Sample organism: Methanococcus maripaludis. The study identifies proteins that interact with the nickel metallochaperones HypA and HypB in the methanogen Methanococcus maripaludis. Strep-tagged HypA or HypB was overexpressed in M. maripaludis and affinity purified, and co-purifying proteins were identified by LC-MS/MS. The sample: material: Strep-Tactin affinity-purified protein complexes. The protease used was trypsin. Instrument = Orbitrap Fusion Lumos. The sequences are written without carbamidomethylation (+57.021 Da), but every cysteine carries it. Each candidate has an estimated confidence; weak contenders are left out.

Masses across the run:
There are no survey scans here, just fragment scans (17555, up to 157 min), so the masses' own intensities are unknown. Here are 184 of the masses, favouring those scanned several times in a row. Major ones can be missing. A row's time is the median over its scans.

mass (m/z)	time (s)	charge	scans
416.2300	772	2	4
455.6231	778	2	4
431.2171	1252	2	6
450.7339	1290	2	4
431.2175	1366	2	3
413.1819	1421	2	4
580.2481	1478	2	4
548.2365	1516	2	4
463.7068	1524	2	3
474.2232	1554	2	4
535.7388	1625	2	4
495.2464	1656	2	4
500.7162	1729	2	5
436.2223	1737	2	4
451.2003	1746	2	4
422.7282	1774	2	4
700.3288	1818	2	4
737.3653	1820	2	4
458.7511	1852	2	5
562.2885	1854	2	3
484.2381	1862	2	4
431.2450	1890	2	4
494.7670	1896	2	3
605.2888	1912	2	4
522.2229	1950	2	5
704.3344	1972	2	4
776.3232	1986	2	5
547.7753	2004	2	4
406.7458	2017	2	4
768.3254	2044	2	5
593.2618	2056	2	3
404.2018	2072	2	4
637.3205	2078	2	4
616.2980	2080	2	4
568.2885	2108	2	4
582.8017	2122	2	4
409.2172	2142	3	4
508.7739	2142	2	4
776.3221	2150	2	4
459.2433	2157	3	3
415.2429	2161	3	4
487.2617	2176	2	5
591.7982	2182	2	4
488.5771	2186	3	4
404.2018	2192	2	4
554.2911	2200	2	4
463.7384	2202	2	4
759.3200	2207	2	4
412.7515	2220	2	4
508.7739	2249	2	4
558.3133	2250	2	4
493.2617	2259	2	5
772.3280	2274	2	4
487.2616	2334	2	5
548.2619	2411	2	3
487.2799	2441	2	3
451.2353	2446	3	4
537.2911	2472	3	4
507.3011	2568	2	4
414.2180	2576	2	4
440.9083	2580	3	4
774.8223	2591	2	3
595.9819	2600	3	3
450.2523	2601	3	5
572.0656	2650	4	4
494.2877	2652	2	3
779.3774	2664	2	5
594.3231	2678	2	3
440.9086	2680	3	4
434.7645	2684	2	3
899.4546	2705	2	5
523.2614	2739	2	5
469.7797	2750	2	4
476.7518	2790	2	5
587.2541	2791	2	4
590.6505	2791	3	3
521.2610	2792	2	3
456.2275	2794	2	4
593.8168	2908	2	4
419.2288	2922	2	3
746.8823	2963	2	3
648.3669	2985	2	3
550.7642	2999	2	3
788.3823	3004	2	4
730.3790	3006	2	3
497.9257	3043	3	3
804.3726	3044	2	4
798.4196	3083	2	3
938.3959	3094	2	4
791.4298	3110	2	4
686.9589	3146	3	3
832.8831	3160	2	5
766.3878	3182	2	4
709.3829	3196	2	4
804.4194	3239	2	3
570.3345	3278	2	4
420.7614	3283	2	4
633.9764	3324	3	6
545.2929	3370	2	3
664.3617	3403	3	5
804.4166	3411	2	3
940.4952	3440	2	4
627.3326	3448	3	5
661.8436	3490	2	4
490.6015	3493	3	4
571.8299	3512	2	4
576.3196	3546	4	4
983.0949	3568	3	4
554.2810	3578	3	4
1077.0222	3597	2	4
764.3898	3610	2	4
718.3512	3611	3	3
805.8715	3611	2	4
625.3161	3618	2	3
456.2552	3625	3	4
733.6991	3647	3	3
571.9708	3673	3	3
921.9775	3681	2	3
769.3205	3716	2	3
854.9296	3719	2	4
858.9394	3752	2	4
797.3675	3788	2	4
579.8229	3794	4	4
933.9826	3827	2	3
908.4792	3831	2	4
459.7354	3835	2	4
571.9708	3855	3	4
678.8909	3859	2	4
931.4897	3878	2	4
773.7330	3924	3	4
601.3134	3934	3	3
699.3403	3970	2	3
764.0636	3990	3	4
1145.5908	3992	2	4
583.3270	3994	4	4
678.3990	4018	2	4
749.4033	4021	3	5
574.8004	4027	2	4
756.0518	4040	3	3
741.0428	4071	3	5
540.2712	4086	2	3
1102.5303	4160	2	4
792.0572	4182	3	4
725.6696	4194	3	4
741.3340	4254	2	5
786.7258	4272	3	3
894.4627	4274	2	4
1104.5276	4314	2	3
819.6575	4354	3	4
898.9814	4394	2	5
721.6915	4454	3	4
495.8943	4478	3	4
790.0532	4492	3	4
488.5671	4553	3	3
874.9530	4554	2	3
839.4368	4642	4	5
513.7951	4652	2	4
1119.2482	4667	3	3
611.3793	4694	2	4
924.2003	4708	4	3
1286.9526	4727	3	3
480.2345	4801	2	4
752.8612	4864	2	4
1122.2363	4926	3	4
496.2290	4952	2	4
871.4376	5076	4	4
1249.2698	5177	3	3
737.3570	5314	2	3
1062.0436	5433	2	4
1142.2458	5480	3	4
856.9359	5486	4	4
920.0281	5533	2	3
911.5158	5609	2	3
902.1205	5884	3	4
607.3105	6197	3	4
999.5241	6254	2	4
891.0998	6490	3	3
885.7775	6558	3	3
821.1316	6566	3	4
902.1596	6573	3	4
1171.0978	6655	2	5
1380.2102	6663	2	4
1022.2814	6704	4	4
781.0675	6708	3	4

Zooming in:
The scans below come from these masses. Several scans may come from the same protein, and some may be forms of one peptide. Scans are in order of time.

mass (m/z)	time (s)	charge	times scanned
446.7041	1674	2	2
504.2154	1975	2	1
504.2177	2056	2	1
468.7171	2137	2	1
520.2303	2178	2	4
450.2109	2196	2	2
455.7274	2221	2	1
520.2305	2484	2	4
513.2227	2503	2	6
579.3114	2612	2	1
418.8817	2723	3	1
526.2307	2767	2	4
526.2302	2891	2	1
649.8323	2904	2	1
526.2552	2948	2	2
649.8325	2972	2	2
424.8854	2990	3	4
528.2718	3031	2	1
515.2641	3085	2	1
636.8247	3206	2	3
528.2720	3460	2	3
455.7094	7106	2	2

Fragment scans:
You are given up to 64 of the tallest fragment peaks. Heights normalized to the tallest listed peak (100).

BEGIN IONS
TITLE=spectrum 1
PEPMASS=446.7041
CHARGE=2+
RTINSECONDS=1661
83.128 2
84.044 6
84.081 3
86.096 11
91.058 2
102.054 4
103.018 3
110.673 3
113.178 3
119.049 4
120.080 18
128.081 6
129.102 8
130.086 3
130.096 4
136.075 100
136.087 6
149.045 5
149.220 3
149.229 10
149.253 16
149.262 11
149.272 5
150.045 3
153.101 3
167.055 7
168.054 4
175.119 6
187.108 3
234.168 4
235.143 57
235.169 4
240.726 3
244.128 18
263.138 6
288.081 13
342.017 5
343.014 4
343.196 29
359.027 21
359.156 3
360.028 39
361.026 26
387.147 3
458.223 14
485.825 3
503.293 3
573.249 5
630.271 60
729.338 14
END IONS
Putative IDs:
1. YVGDDVD(-18.01)K	fairly high
Identified fragments: imm(Y) at 136.075, y6 at 630.271, a2 at 235.143, y3 at 343.196, y2 at 244.128, y4 at 458.223, y7 at 729.338, internal-GDD at 288.081, y1-H2O at 129.102, b2 at 263.138, y5 at 573.249, y1-NH3 at 130.086, internal-VGDD at 387.147, imm(K-NH3) at 84.081

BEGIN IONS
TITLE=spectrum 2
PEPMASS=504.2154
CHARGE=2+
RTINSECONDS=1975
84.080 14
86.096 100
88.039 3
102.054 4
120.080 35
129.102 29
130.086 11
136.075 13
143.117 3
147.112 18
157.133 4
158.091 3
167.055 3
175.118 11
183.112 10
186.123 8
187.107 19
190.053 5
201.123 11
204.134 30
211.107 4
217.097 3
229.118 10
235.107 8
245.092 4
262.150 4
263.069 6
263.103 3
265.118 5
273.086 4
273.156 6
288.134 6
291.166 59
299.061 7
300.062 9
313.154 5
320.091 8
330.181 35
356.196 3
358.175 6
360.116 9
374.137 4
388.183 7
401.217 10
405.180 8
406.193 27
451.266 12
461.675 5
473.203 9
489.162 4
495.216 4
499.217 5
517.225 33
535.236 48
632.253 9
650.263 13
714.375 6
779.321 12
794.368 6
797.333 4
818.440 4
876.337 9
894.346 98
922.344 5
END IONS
Putative IDs:
1. LD(-18.01)FDEDSGK	fairly high
Identified fragments: imm(L/I) at 86.096, y8 at 894.346, y3 at 291.166, y5 at 535.236, a3 at 330.181, imm(F) at 120.080, y5-H2O at 517.225, y2 at 204.134, y1-H2O at 129.102, y4 at 406.193, y2-NH3 at 187.107, y1 at 147.112, imm(K-NH3) at 84.080, y6 at 650.263, y7-H2O at 779.321, y1-NH3 at 130.086, a2 at 183.112, y8-H2O at 876.337, b4 at 473.203, y6-H2O at 632.253, internal-D(-18.01)FD at 360.116, y2-H2O at 186.123, internal-FD-CO at 235.107, y4-H2O at 388.183, y3-H2O at 273.156, b3 at 358.175, internal-D(-18.01)F at 245.092, imm(E) at 102.054, b2 at 211.107, internal-D(-18.01)FDE at 489.162, y7 at 797.333, parent-H2O 2+ at 495.216, internal-FD at 263.103, imm(D) at 88.039, internal-D(-18.01)F-CO at 217.097

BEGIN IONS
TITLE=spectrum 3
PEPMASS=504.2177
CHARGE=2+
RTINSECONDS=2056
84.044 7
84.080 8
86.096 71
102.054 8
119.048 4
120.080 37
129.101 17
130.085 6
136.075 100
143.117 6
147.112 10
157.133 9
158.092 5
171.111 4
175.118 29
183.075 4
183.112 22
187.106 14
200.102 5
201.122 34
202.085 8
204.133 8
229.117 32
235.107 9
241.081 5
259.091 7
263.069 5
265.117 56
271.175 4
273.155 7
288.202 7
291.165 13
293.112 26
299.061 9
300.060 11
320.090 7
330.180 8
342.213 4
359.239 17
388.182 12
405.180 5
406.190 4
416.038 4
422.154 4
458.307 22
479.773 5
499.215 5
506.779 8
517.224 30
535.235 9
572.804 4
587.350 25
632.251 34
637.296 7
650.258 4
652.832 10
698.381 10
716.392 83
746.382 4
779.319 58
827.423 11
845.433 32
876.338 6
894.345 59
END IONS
Putative IDs: no peptide assigned

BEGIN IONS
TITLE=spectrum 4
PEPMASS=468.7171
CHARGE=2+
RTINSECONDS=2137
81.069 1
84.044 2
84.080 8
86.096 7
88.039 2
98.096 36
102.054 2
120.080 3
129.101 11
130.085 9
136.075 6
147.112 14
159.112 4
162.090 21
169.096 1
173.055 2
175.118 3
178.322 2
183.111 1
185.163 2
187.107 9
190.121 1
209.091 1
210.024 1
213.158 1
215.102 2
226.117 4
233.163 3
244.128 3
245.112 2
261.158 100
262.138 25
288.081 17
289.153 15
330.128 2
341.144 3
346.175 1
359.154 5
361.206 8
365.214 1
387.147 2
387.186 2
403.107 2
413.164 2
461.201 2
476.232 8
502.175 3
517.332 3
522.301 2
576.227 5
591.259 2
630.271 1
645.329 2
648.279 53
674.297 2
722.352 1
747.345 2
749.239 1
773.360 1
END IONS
Putative IDs:
1. (+26.02)-YVGDDVDK	medium
Identified fragments: a2 at 261.158, y6 at 648.279, y2 at 262.138, a1 at 162.090, internal-GDD at 288.081, b2 at 289.153, y1 at 147.112, y1-H2O at 129.101, internal-DV-CO at 187.107, y1-NH3 at 130.085, y3 at 361.206, imm(K-NH3) at 84.080, y4 at 476.232, imm(Y) at 136.075, b5 at 576.227, y2-H2O at 244.128, internal-DV at 215.102, y5 at 591.259, internal-GD at 173.055, y2-NH3 at 245.112, internal-VGDD at 387.147, b4 at 461.201, imm(D) at 88.039, y7 at 747.345, internal-DDV at 330.128, b3 at 346.175, y6-H2O at 630.271

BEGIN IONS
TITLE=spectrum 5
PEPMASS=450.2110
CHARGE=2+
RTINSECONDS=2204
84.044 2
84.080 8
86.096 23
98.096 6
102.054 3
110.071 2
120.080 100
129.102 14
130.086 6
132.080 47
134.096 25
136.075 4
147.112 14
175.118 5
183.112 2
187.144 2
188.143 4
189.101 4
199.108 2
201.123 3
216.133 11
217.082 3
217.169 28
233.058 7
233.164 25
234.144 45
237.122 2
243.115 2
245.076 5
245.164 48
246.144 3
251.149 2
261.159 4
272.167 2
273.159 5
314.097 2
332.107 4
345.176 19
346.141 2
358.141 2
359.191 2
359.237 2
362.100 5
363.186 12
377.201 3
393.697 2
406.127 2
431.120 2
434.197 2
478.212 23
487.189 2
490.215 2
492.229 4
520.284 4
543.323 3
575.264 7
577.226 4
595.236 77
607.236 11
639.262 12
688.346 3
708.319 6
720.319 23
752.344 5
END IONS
Putative IDs: unidentified

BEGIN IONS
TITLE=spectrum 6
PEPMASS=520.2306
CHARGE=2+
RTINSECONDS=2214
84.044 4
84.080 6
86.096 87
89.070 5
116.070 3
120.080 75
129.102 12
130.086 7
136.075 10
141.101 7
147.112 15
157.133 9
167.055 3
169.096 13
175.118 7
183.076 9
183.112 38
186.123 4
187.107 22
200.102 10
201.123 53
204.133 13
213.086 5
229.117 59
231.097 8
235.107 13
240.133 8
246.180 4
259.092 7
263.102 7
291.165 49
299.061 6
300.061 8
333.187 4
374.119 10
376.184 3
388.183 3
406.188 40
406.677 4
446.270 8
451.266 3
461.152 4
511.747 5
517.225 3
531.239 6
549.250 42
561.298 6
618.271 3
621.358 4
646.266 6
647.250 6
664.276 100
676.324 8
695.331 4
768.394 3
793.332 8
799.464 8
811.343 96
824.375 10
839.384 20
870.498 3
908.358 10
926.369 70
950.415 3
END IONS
Against scan 2, the neutral mass is about 32.03 Da heavier. Recurring here: scan 2's y1, y2, y3 and y4. Shifted by that mass: scan 2's y8 to 926.369.
Putative IDs:
1. LDFDE(+14.02)DSGK	fairly high
Identified fragments: y6 at 664.276, y7 at 811.343, imm(L/I) at 86.096, imm(F) at 120.080, y8 at 926.369, b2 at 229.117, a2 at 201.123, y3 at 291.165, y5 at 549.250, y4 at 406.188, y2-NH3 at 187.107, y1 at 147.112, y2 at 204.133, internal-DF-CO at 235.107, y1-H2O at 129.102, y8-H2O at 908.358, internal-DE(+14.02)D at 374.119, internal-DE(+14.02)-CO at 231.097, y7-H2O at 793.332, internal-DF at 263.102, internal-DE(+14.02) at 259.092, y1-NH3 at 130.086, y6-NH3 at 647.250, imm(K-NH3) at 84.080, y5-H2O at 531.239, y6-H2O at 646.266, internal-DE(+14.02)DS at 461.152, y2-H2O at 186.123, y4-H2O at 388.183, b3 at 376.184

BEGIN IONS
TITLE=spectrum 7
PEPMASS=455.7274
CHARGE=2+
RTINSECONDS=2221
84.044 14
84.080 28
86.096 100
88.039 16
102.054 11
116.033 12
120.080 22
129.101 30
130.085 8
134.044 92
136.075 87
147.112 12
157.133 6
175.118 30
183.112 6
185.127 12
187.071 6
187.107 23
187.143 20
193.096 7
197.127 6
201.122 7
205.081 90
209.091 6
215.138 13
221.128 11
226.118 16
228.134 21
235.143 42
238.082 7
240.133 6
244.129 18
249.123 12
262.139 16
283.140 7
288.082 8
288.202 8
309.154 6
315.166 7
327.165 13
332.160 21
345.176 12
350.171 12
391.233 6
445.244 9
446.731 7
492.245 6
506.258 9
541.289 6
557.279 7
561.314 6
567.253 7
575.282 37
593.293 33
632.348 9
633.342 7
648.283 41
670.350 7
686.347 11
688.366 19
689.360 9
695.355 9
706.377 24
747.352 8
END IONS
Putative IDs:
1. DKTFTIAD	high
Identified fragments: imm(L/I) at 86.096, y1 at 134.044, y2 at 205.081, b5-H2O at 575.282, b5 at 593.293, imm(K-NH3) at 84.080, b6 at 706.377, imm(F) at 120.080, internal-TFT-H2O at 332.160, internal-TI-CO at 187.143, b6-H2O at 688.366, b2 at 244.129, a1 at 88.039, b2-H2O at 226.118, internal-TI at 215.138, b3-H2O at 327.165, b3 at 345.176, internal-IA at 185.127, internal-TF at 249.123, internal-TFT at 350.171, y1-H2O at 116.033, internal-TF-CO at 221.128, b4 at 492.245, internal-TI-H2O at 197.127, y2-H2O at 187.071, internal-IA-CO at 157.133

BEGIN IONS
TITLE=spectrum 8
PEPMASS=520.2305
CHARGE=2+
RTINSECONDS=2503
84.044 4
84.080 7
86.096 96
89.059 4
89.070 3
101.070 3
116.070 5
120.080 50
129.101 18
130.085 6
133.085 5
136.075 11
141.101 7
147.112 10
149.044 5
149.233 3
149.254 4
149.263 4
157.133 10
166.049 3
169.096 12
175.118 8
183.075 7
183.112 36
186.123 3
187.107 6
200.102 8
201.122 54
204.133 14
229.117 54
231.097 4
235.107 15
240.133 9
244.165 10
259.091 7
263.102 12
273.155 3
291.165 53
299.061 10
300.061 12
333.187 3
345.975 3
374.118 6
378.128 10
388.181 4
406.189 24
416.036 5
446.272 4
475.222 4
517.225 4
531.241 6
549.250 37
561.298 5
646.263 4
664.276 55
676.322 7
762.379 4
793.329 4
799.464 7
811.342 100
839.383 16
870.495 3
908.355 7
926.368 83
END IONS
Same precursor as scan 6, but 5 min later. Shared peaks include that scan's y1, y2, y3, y4, y5, y6, y7 and y8.
Putative IDs:
1. LDFDE(+14.02)DSGK	fairly high
Identified fragments: y7 at 811.342, imm(L/I) at 86.096, y8 at 926.368, y6 at 664.276, a2 at 201.122, b2 at 229.117, y3 at 291.165, imm(F) at 120.080, y5 at 549.250, y4 at 406.189, y1-H2O at 129.101, internal-DF-CO at 235.107, y2 at 204.133, internal-DF at 263.102, internal-DFD at 378.128, y1 at 147.112, internal-DE(+14.02) at 259.091, y8-H2O at 908.355, imm(K-NH3) at 84.080, y2-NH3 at 187.107, internal-DE(+14.02)D at 374.118, y5-H2O at 531.241, y1-NH3 at 130.085, y7-H2O at 793.329, y6-H2O at 646.263, internal-DE(+14.02)-CO at 231.097, y4-H2O at 388.181, y2-H2O at 186.123, y3-H2O at 273.155

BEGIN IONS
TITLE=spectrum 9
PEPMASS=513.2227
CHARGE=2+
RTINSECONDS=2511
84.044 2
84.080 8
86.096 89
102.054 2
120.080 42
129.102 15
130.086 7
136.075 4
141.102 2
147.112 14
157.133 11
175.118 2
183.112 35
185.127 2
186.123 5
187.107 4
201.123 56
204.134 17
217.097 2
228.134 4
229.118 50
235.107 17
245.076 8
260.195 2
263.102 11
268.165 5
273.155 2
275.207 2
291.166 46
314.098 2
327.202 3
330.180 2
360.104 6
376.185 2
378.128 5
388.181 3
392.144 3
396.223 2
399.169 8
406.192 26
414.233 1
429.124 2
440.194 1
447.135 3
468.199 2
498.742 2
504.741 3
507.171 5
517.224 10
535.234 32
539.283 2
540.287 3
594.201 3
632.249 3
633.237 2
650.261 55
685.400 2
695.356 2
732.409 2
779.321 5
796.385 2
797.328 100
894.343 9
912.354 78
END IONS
Compared with scan 8, the neutral mass is about 14.02 Da lighter. Shared peaks include that scan's b2, y1, y2, y3 and y4. Shifted by that mass: scan 8's y5 to 535.234, y6 to 650.261, y7 to 797.328, y8 to 912.354.
Putative IDs:
1. LDFDEDSGK	high
Identified fragments: y7 at 797.328, imm(L/I) at 86.096, y8 at 912.354, a2 at 201.123, y6 at 650.261, b2 at 229.118, y3 at 291.166, imm(F) at 120.080, y5 at 535.234, y4 at 406.192, internal-DF-CO at 235.107, y2 at 204.134, y1-H2O at 129.102, y1 at 147.112, internal-DF at 263.102, y5-H2O at 517.224, y8-H2O at 894.343, y7 2+ at 399.169, imm(K-NH3) at 84.080, internal-DE at 245.076, y1-NH3 at 130.086, internal-DED at 360.104, internal-DFDE at 507.171, y2-H2O at 186.123, internal-DFD at 378.128, y7-H2O at 779.321, y2-NH3 at 187.107, internal-FDE at 392.144, y6-H2O at 632.249, y4-H2O at 388.181, internal-DEDS at 447.135, y6-NH3 at 633.237, y3-H2O at 273.155, b3 at 376.185, imm(E-H2O) at 84.044, imm(E) at 102.054

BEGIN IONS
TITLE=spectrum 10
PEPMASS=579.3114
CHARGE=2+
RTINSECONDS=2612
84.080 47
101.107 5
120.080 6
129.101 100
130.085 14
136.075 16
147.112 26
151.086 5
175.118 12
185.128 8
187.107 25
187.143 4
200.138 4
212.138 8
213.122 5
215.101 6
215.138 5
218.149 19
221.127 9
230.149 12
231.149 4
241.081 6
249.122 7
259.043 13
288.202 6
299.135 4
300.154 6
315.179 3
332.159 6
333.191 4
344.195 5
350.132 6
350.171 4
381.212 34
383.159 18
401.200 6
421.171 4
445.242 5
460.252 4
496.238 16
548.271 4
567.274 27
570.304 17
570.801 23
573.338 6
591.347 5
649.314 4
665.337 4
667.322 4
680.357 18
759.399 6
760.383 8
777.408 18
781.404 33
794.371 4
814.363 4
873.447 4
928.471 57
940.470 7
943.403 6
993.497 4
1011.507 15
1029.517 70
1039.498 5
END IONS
Putative IDs:
1. KTFTIADYAK	high
Identified fragments: y1-H2O at 129.101, y9 at 1029.517, y8 at 928.471, imm(K-NH3) at 84.080, y3 at 381.212, y7 at 781.404, y5 at 567.274, y1 at 147.112, parent-NH3 2+ at 570.801, y2 at 218.149, b7 at 777.408, y6 at 680.357, parent-H2O 2+ at 570.304, imm(Y) at 136.075, y4 at 496.238, b9 at 1011.507, y1-NH3 at 130.085, b2 at 230.149, internal-TF-CO at 221.127, b7-NH3 at 760.383, internal-IA at 185.128, b2-H2O at 212.138, internal-TF at 249.122, b8 at 940.470, internal-TFT-H2O at 332.159, internal-ADY at 350.132, internal-IAD at 300.154, imm(F) at 120.080, internal-TIAD at 401.200, b7-H2O at 759.399, b5-H2O at 573.338, b2-NH3 at 213.122, b5 at 591.347, internal-TI at 215.138, a1 at 101.107, y2-H2O at 200.138, b4-H2O at 460.252, internal-TFT at 350.171, internal-TI-CO at 187.143, internal-ADYA at 421.171, b9-H2O at 993.497

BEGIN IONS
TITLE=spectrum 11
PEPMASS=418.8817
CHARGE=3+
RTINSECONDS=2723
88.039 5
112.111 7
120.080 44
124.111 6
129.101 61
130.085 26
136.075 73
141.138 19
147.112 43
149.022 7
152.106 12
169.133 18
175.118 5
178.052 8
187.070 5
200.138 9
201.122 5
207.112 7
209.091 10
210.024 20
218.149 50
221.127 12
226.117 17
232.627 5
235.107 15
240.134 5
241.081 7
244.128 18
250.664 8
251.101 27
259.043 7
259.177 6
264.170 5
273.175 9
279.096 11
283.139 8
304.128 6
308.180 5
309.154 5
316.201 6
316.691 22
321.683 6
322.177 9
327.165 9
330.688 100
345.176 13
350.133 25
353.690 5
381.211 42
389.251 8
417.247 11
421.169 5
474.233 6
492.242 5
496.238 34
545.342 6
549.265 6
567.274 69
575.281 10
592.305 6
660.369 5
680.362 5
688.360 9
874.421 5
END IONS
Relative to scan 10, this peptide measures about 97.02 Da heavier. Recurring here: that scan's y1, y2, y3, y4, y5 and y6. Shifted by that mass: that scan's b5 to 688.360 (b6 here), b7 to 874.421 (b8 here).
Putative IDs:
1. DKTFT(-18.01)IADYAK	medium
2. D(-18.01)KTFTIADYAK	very low
3. DKT(-18.01)FTIADYAK	very low
The fragments leave the site open.
Identified fragments for the first candidate: imm(Y) at 136.075, y5 at 567.274, y1-H2O at 129.101, y2 at 218.149, imm(F) at 120.080, y1 at 147.112, y3 at 381.211, y4 at 496.238, internal-DY-CO at 251.101, y1-NH3 at 130.085, internal-ADY at 350.133, b2 at 244.128, b2-H2O at 226.117, internal-YA at 235.107, b3 at 345.176, internal-DY at 279.096, b5 at 575.281, b6 at 688.360, y2-H2O at 200.138, b3-H2O at 327.165, internal-YA-CO at 207.112, y5-H2O at 549.265, b4-H2O at 474.233, internal-ADYA at 421.169, b4 at 492.242, y6 at 680.362, internal-AD at 187.070, a6 at 660.369, a1 at 88.039, b8 at 874.421, y2-NH3 at 201.122

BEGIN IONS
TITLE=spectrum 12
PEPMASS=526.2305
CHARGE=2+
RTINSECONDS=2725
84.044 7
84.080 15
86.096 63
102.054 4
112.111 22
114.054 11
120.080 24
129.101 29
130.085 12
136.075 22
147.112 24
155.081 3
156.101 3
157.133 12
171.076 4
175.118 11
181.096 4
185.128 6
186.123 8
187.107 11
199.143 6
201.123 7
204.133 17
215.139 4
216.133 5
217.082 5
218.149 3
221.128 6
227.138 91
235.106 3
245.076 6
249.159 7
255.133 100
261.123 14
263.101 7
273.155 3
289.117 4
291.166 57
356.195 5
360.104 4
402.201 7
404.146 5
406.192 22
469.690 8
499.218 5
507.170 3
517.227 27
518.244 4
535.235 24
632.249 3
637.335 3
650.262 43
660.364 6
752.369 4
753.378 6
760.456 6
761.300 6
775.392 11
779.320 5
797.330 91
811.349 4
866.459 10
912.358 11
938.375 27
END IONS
Against scan 9, the neutral mass is about 26.02 Da heavier. Shared peaks include that scan's y1, y2, y3, y4, y5, y6, y7 and y8. Shifted by that mass: scan 9's b2 to 255.133, b3 to 402.201.
Putative IDs:
1. (+26.02)-LDFDEDSGK	fairly high
Identified fragments: b2 at 255.133, a2 at 227.138, y7 at 797.330, imm(L/I) at 86.096, y3 at 291.166, y6 at 650.262, y1-H2O at 129.101, b4 at 517.227, y5 at 535.235, y1 at 147.112, imm(F) at 120.080, a1 at 112.111, y4 at 406.192, y2 at 204.133, imm(K-NH3) at 84.080, y1-NH3 at 130.085, y8 at 912.358, y2-NH3 at 187.107, y2-H2O at 186.123, internal-DF at 263.101, imm(E-H2O) at 84.044, b3 at 402.201, b6 at 761.300, internal-DE at 245.076, b4-H2O at 499.218, y7-H2O at 779.320, internal-DE-CO at 217.082, internal-DED at 360.104, imm(E) at 102.054, y3-H2O at 273.155, internal-DFDE at 507.170, internal-DF-CO at 235.106, y6-H2O at 632.249

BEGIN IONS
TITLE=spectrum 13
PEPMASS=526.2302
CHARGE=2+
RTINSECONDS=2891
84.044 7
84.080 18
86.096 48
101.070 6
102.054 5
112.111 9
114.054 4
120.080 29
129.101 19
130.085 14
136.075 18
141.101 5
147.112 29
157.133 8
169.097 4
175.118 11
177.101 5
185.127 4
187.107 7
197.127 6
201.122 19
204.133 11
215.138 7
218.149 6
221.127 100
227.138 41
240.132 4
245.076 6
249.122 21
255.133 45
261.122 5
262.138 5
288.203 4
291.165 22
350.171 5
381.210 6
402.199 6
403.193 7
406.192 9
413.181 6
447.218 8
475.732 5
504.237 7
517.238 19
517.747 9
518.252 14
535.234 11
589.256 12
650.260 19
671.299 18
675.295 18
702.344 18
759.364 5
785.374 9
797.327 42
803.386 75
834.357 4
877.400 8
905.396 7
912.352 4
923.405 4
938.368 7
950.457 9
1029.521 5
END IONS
The same precursor as scan 12, but 3 min later. Shared peaks include scan 12's y1, y2, y3, y4, y5, y6, y7 and y8.
Putative IDs:
1. (+26.02)-LDFDEDSGK	fairly high
Identified fragments: imm(L/I) at 86.096, b2 at 255.133, y7 at 797.327, a2 at 227.138, imm(F) at 120.080, y1 at 147.112, y3 at 291.165, y1-H2O at 129.101, y6 at 650.260, imm(K-NH3) at 84.080, y1-NH3 at 130.085, y5 at 535.234, y2 at 204.133, a1 at 112.111, y4 at 406.192, imm(E-H2O) at 84.044, y2-NH3 at 187.107, b3 at 402.199, imm(E) at 102.054, y8 at 912.352

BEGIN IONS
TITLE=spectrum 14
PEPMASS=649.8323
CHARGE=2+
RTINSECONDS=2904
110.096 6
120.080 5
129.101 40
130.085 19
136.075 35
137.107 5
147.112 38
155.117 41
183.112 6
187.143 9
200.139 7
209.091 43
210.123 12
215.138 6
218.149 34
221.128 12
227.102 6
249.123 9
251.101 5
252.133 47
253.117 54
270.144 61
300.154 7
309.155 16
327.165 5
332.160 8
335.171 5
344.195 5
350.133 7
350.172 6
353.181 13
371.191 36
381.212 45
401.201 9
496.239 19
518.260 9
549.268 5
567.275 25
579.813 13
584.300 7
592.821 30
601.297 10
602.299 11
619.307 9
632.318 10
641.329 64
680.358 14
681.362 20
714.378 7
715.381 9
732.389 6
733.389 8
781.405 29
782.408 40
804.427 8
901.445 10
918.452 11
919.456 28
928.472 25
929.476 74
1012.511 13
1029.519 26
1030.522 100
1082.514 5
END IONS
Compared with scan 10, the neutral mass is about 141.04 Da heavier. Recurring here: that scan's y2, y3, y4, y5, y6, y7, y8 and y9. Moved by the same mass: scan 10's b2 to 371.191 (b3 here), b5 to 732.389 (b6 here), b7 to 918.452 (b8 here).
Putative IDs:
1. (+26.02)-DKTFTIADYAK	fairly high
Identified fragments: b2 at 270.144, b2-NH3 at 253.117, b2-H2O at 252.133, y3 at 381.212, y1-H2O at 129.101, y1 at 147.112, b3 at 371.191, imm(Y) at 136.075, y2 at 218.149, y7 at 781.405, y9 at 1029.519, y8 at 928.472, y5 at 567.275, y1-NH3 at 130.085, y4 at 496.239, y6 at 680.358, b3-H2O at 353.181, internal-TF-CO at 221.128, b8 at 918.452, b5-H2O at 601.297, b4 at 518.260, b5 at 619.307, internal-TF at 249.123, internal-TIAD at 401.201, internal-TI-CO at 187.143, internal-TFT-H2O at 332.160, y2-H2O at 200.139, b6-H2O at 714.378, internal-ADY at 350.133, internal-IAD at 300.154, internal-TFT at 350.172, internal-TI at 215.138, b6 at 732.389, y5-H2O at 549.268, imm(F) at 120.080

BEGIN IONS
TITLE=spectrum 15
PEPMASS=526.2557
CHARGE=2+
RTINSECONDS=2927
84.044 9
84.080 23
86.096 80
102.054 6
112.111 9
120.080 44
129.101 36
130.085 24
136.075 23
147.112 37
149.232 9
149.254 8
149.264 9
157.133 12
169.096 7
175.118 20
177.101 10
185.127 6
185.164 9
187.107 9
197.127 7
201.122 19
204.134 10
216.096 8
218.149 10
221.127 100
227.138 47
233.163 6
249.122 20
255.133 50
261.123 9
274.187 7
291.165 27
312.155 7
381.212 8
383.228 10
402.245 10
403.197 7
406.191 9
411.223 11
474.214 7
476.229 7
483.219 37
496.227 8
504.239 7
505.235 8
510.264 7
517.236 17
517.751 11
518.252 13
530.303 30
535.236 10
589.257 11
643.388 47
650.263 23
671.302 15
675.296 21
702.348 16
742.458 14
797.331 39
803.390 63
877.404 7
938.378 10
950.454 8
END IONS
Relative to scan 10, the neutral mass is about 106.11 Da lighter. The peaks in common include scan 10's y1, y2 and y3. Shifted by that mass: scan 10's b7 to 671.302 (b6 here).
Putative IDs:
1. TFTIADYAK, carrying a sodium ion in place of a proton (+21.982 Da) at an undetermined site	fairly high
Identified fragments: a2 at 221.127, imm(L/I) at 86.096, y7 at 803.390, imm(F) at 120.080, y1 at 147.112, y1-H2O at 129.101, y1-NH3 at 130.085, imm(Y) at 136.075, imm(K-NH3) at 84.080, b2 at 249.122, y2-NH3 at 201.122, y6 at 702.348, b6 at 671.302, internal-IA-CO at 157.133, y5 at 589.257, y2 at 218.149, y3 at 381.212, y8 at 950.454, internal-IA at 185.127

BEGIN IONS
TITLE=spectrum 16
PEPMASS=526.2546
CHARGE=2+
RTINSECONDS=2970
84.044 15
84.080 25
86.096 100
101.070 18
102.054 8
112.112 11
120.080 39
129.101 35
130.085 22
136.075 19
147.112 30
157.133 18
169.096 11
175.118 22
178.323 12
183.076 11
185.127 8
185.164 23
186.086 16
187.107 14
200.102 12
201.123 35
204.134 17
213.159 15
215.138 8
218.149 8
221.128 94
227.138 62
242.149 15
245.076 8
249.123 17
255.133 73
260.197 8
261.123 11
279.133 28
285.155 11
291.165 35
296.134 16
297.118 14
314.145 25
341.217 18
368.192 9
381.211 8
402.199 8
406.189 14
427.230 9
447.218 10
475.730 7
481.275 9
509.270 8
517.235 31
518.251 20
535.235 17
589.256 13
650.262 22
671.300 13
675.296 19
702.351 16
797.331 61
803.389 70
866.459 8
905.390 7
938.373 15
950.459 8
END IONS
The same precursor as scan 15. Recurring here: that scan's b6, y1, y2, y3, y5, y6, y7 and y8.
Putative IDs:
1. TFTIADYAK with a sodium ion in place of a proton (+21.982 Da) (unlocalised)	fairly high
Identified fragments: imm(L/I) at 86.096, a2 at 221.128, y7 at 803.389, imm(F) at 120.080, y2-NH3 at 201.123, y1-H2O at 129.101, y1 at 147.112, imm(K-NH3) at 84.080, y1-NH3 at 130.085, imm(Y) at 136.075, b2 at 249.123, y6 at 702.351, b6 at 671.300, y5 at 589.256, y7 2+ at 402.199, y8 at 950.459, y3 at 381.211, y2 at 218.149, b8 at 905.390, y8 2+ at 475.730

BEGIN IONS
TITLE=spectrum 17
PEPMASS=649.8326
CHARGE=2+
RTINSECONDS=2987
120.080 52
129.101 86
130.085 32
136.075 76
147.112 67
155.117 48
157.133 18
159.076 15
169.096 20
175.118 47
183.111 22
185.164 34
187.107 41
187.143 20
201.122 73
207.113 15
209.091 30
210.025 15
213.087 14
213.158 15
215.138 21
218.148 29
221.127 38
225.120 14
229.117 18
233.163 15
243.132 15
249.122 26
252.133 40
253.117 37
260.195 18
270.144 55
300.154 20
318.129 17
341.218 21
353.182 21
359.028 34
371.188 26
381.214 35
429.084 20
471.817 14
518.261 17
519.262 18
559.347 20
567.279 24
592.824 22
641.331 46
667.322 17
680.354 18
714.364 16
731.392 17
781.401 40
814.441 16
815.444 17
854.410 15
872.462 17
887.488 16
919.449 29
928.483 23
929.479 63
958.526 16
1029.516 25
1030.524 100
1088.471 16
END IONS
Same precursor as scan 14. The peaks in common include scan 14's y1, y2, y3, y5, y6, y7, y8 and y9.
Putative IDs:
1. (+26.02)-DKTFTIADYAK	fairly high
Identified fragments: y1-H2O at 129.101, imm(Y) at 136.075, y2-NH3 at 201.122, y1 at 147.112, b2 at 270.144, imm(F) at 120.080, parent-NH3 2+ at 641.331, y7 at 781.401, b2-H2O at 252.133, b2-NH3 at 253.117, y3 at 381.214, y1-NH3 at 130.085, y2 at 218.148, b3 at 371.188, y9 at 1029.516, y5 at 567.279, y8 at 928.483, b3-H2O at 353.182, internal-IAD at 300.154, y6 at 680.354, b4 at 518.261, b6-H2O at 714.364

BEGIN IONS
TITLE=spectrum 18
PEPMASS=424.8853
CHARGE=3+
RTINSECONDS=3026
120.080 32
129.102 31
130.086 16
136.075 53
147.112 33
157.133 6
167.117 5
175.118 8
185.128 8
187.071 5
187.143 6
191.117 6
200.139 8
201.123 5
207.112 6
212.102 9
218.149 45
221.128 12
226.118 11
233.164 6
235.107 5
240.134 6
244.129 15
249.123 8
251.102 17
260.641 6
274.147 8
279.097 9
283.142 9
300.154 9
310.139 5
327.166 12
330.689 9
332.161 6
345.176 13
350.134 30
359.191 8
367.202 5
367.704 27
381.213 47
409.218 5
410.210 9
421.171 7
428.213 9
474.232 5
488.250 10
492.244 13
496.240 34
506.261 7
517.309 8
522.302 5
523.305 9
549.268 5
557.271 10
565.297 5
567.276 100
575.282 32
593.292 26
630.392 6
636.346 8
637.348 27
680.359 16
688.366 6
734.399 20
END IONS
Against scan 14, this peptide measures about 26.02 Da lighter. Shared peaks include that scan's y1, y2, y3, y4, y5 and y6. Moved by the same mass: that scan's b2 to 244.129, b3 to 345.176, b4 to 492.244, b5 to 593.292.
Putative IDs:
1. DKTFTIADYAK	high
Identified fragments: y5 at 567.276, imm(Y) at 136.075, y3 at 381.213, y2 at 218.149, y4 at 496.240, y1 at 147.112, imm(F) at 120.080, b5-H2O at 575.282, y1-H2O at 129.102, internal-ADY at 350.134, b5 at 593.292, internal-DY-CO at 251.102, y1-NH3 at 130.086, y6 at 680.359, b2 at 244.129, b3 at 345.176, b4 at 492.244, b3-H2O at 327.166, internal-TF-CO at 221.128, b2-H2O at 226.118, internal-IAD at 300.154, internal-DY at 279.097, internal-IA at 185.128, y2-H2O at 200.139, internal-TF at 249.123, internal-ADYA at 421.171, y9-H2O 2+ at 506.261, internal-YA-CO at 207.112, internal-IA-CO at 157.133, b6-H2O at 688.366, y5-H2O at 549.268, b4-H2O at 474.232, internal-AD at 187.071, y2-NH3 at 201.123, internal-YA at 235.107, a5 at 565.297

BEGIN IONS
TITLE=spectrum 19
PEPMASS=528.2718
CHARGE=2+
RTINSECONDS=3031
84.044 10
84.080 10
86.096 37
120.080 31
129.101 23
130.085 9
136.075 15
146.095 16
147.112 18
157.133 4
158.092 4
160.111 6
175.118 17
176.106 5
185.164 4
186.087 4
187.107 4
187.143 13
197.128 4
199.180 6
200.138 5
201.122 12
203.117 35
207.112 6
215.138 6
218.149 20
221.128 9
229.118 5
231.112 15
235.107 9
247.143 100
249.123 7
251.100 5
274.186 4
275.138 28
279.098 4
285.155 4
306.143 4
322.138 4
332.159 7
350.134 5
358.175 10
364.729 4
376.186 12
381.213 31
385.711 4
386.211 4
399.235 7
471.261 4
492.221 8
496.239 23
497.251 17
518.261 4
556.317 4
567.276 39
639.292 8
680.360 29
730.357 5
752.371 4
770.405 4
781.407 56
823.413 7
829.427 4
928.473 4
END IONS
Compared with scan 14, the neutral mass is about 243.12 Da lighter. Recurring here: scan 14's y1, y2, y3, y4, y5, y6, y7 and y8. Shifted by that mass: scan 14's b4 to 275.138 (b2 here), b5 to 376.186 (b3 here).
Putative IDs:
1. (+26.02)-TFTIADYAK	fairly high
Identified fragments: a2 at 247.143, y7 at 781.407, y5 at 567.276, imm(L/I) at 86.096, imm(F) at 120.080, y3 at 381.213, y6 at 680.360, b2 at 275.138, y1-H2O at 129.101, y4 at 496.239, y2 at 218.149, y1 at 147.112, imm(Y) at 136.075, internal-FT-H2O at 231.112, internal-TI-CO at 187.143, b3 at 376.186, y2-NH3 at 201.122, imm(K-NH3) at 84.080, b3-H2O at 358.175, y1-NH3 at 130.085, internal-YA at 235.107, internal-FT-CO at 221.128, internal-FT at 249.123, internal-YA-CO at 207.112, internal-TI at 215.138, y2-H2O at 200.138, internal-ADY at 350.134, internal-DY-CO at 251.100, y8 at 928.473, b4-H2O at 471.261, internal-TI-H2O at 197.128, internal-DY at 279.098

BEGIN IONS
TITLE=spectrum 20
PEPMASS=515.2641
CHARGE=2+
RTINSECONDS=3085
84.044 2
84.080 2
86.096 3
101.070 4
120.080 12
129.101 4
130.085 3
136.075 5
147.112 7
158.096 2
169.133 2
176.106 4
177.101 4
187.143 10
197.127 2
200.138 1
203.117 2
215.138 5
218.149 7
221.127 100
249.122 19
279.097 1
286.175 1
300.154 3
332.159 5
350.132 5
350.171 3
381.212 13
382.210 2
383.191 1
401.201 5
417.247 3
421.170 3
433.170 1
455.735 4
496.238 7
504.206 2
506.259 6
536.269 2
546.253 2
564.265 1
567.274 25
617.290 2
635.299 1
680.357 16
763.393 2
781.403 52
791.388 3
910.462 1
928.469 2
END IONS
Relative to scan 16, the neutral mass is about 21.98 Da lighter. Shared peaks include that scan's b2, y1, y2 and y3. Moved by the same mass: that scan's y5 to 567.274, y6 to 680.357, y7 to 781.403, y8 to 928.469.
Putative IDs:
1. TFTIADYAK	high
Identified fragments: a2 at 221.127, y7 at 781.403, y5 at 567.274, b2 at 249.122, y6 at 680.357, y3 at 381.212, imm(F) at 120.080, internal-TI-CO at 187.143, y2 at 218.149, y4 at 496.238, y1 at 147.112, parent-H2O 2+ at 506.259, b3-H2O at 332.159, internal-TI at 215.138, imm(Y) at 136.075, internal-TIAD at 401.201, internal-ADY at 350.132, y8-H2O 2+ at 455.735, y1-H2O at 129.101, b3 at 350.171, imm(L/I) at 86.096, y1-NH3 at 130.085, internal-IAD at 300.154, internal-ADYA at 421.170, internal-TI-H2O at 197.127, y8 at 928.469, y7-H2O at 763.393, imm(K-NH3) at 84.080, y2-H2O at 200.138, internal-DY at 279.097, internal-TIA at 286.175, y8-H2O at 910.462

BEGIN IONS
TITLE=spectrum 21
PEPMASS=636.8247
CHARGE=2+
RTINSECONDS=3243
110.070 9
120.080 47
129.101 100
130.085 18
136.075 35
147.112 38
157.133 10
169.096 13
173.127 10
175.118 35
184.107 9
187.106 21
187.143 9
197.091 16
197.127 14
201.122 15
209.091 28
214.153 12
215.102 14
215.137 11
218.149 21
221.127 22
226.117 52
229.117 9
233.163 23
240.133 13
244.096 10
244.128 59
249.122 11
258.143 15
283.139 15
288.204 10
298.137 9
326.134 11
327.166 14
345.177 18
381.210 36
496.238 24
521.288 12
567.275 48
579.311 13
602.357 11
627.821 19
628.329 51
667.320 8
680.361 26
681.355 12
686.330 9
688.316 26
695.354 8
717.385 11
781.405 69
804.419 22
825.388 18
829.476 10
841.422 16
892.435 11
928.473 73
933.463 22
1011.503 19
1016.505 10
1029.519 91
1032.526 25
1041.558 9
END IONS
The same neutral mass as scan 18, in a different charge state, but 4 min later. Shared peaks include scan 18's b2, b3, y1, y2, y3, y4, y5 and y6.
Putative IDs:
1. DKTFTIADYAK	high
Identified fragments: y1-H2O at 129.101, y9 at 1029.519, y8 at 928.473, y7 at 781.405, b2 at 244.128, b2-H2O at 226.117, y5 at 567.275, imm(F) at 120.080, y1 at 147.112, y3 at 381.210, imm(Y) at 136.075, y6 at 680.361, y4 at 496.238, internal-TF-CO at 221.127, y2 at 218.149, parent-H2O 2+ at 627.821, y9-H2O at 1011.503, y1-NH3 at 130.085, b3 at 345.177, y2-NH3 at 201.122, b3-H2O at 327.166, internal-TI-H2O at 197.127, y10 2+ at 579.311, b8 at 892.435, internal-TI at 215.137, internal-TF at 249.122, internal-TI-CO at 187.143

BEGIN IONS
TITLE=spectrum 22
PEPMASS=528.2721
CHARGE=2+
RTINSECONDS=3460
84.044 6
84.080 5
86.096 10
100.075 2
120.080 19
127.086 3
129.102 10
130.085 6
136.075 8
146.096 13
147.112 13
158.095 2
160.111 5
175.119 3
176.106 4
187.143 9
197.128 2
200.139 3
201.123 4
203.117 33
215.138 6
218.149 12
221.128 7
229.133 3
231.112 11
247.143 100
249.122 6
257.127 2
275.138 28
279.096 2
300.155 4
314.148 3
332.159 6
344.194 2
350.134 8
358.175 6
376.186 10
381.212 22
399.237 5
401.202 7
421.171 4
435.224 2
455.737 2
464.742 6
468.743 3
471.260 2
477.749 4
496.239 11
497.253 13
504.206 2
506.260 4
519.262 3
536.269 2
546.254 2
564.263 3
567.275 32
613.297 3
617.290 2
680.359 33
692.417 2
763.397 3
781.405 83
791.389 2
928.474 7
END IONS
Same precursor as scan 19, but 7 min later. Recurring here: that scan's y1, y2, y3, y4, y5, y6, y7 and y8.
Putative IDs:
1. (+26.02)-TFTIADYAK	medium
Identified fragments: a2 at 247.143, y7 at 781.405, y6 at 680.359, y5 at 567.275, b2 at 275.138, y3 at 381.212, imm(F) at 120.080, y1 at 147.112, y2 at 218.149, internal-FT-H2O at 231.112, y4 at 496.239, b3 at 376.186, y1-H2O at 129.102, imm(L/I) at 86.096, internal-TI-CO at 187.143, imm(Y) at 136.075, internal-ADY at 350.134, internal-FT-CO at 221.128, internal-TIAD at 401.202, y8 at 928.474, y1-NH3 at 130.085, internal-TI at 215.138, b3-H2O at 358.175, internal-FT at 249.122, y8 2+ at 464.742, imm(K-NH3) at 84.080, internal-IAD at 300.155, internal-ADYA at 421.171, y2-NH3 at 201.123, y7-H2O at 763.397, parent-H2O 2+ at 519.262, y2-H2O at 200.139, internal-TI-H2O at 197.128, y8-H2O 2+ at 455.737, b2-H2O at 257.127, b4-H2O at 471.260, a1 at 100.075, internal-DY at 279.096

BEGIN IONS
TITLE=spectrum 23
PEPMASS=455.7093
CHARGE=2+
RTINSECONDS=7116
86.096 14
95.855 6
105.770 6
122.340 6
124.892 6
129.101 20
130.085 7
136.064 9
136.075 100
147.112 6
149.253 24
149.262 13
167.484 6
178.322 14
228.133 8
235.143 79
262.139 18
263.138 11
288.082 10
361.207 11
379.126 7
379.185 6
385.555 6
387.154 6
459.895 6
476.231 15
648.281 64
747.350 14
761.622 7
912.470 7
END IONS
Relative to scan 1, this peptide measures about 18.01 Da heavier. Shared peaks include scan 1's b2. Shifted by that mass: that scan's y2 to 262.139, y3 to 361.207, y4 to 476.231, y6 to 648.281, y7 to 747.350.
Putative IDs:
1. YVGDDVDK	high
Identified fragments: imm(Y) at 136.075, a2 at 235.143, y6 at 648.281, y1-H2O at 129.101, y2 at 262.139, y4 at 476.231, y7 at 747.350, y3 at 361.207, b2 at 263.138, internal-GDD at 288.082, y1-NH3 at 130.085, y1 at 147.112

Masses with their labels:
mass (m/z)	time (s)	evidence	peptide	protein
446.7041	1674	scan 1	YVGDDVD(-18.01)K	slp
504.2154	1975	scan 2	LD(-18.01)FDEDSGK	slp
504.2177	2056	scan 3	not assigned	-
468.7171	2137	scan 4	(+26.02)-YVGDDVDK (uncertain)	slp, if the peptide is right
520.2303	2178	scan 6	LDFDE(+14.02)DSGK	slp
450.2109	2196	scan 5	not assigned	-
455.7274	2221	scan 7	DKTFTIAD	slp
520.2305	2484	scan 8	LDFDE(+14.02)DSGK	slp
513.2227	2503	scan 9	LDFDEDSGK	slp
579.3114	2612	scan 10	KTFTIADYAK	slp
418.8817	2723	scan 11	DKTFT(-18.01)IADYAK (site uncertain)	slp
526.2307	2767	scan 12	(+26.02)-LDFDEDSGK	slp
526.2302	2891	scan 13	(+26.02)-LDFDEDSGK	slp
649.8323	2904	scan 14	(+26.02)-DKTFTIADYAK	slp
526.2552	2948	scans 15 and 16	TFTIADYAK plus a sodium ion in place of a proton (+21.982 Da), site not determined	slp
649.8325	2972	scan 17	(+26.02)-DKTFTIADYAK	slp
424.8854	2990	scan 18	DKTFTIADYAK	slp
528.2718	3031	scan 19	(+26.02)-TFTIADYAK	slp
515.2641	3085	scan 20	TFTIADYAK	slp
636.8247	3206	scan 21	DKTFTIADYAK	slp
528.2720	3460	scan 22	(+26.02)-TFTIADYAK (uncertain)	slp, if the peptide is right
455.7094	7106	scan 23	YVGDDVDK	slp

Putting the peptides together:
- Scans 1, 2, 6, 7, 8, 9, 10, 11, 12, 13, 14, 15, 16, 17, 18, 19, 20, 21 and 23: 6 peptides of S-layer protein (slp, Q6M088). These scans cover residues 417-424 and 428-447 of its 575 residues. Scans 4 and 22 may belong here too.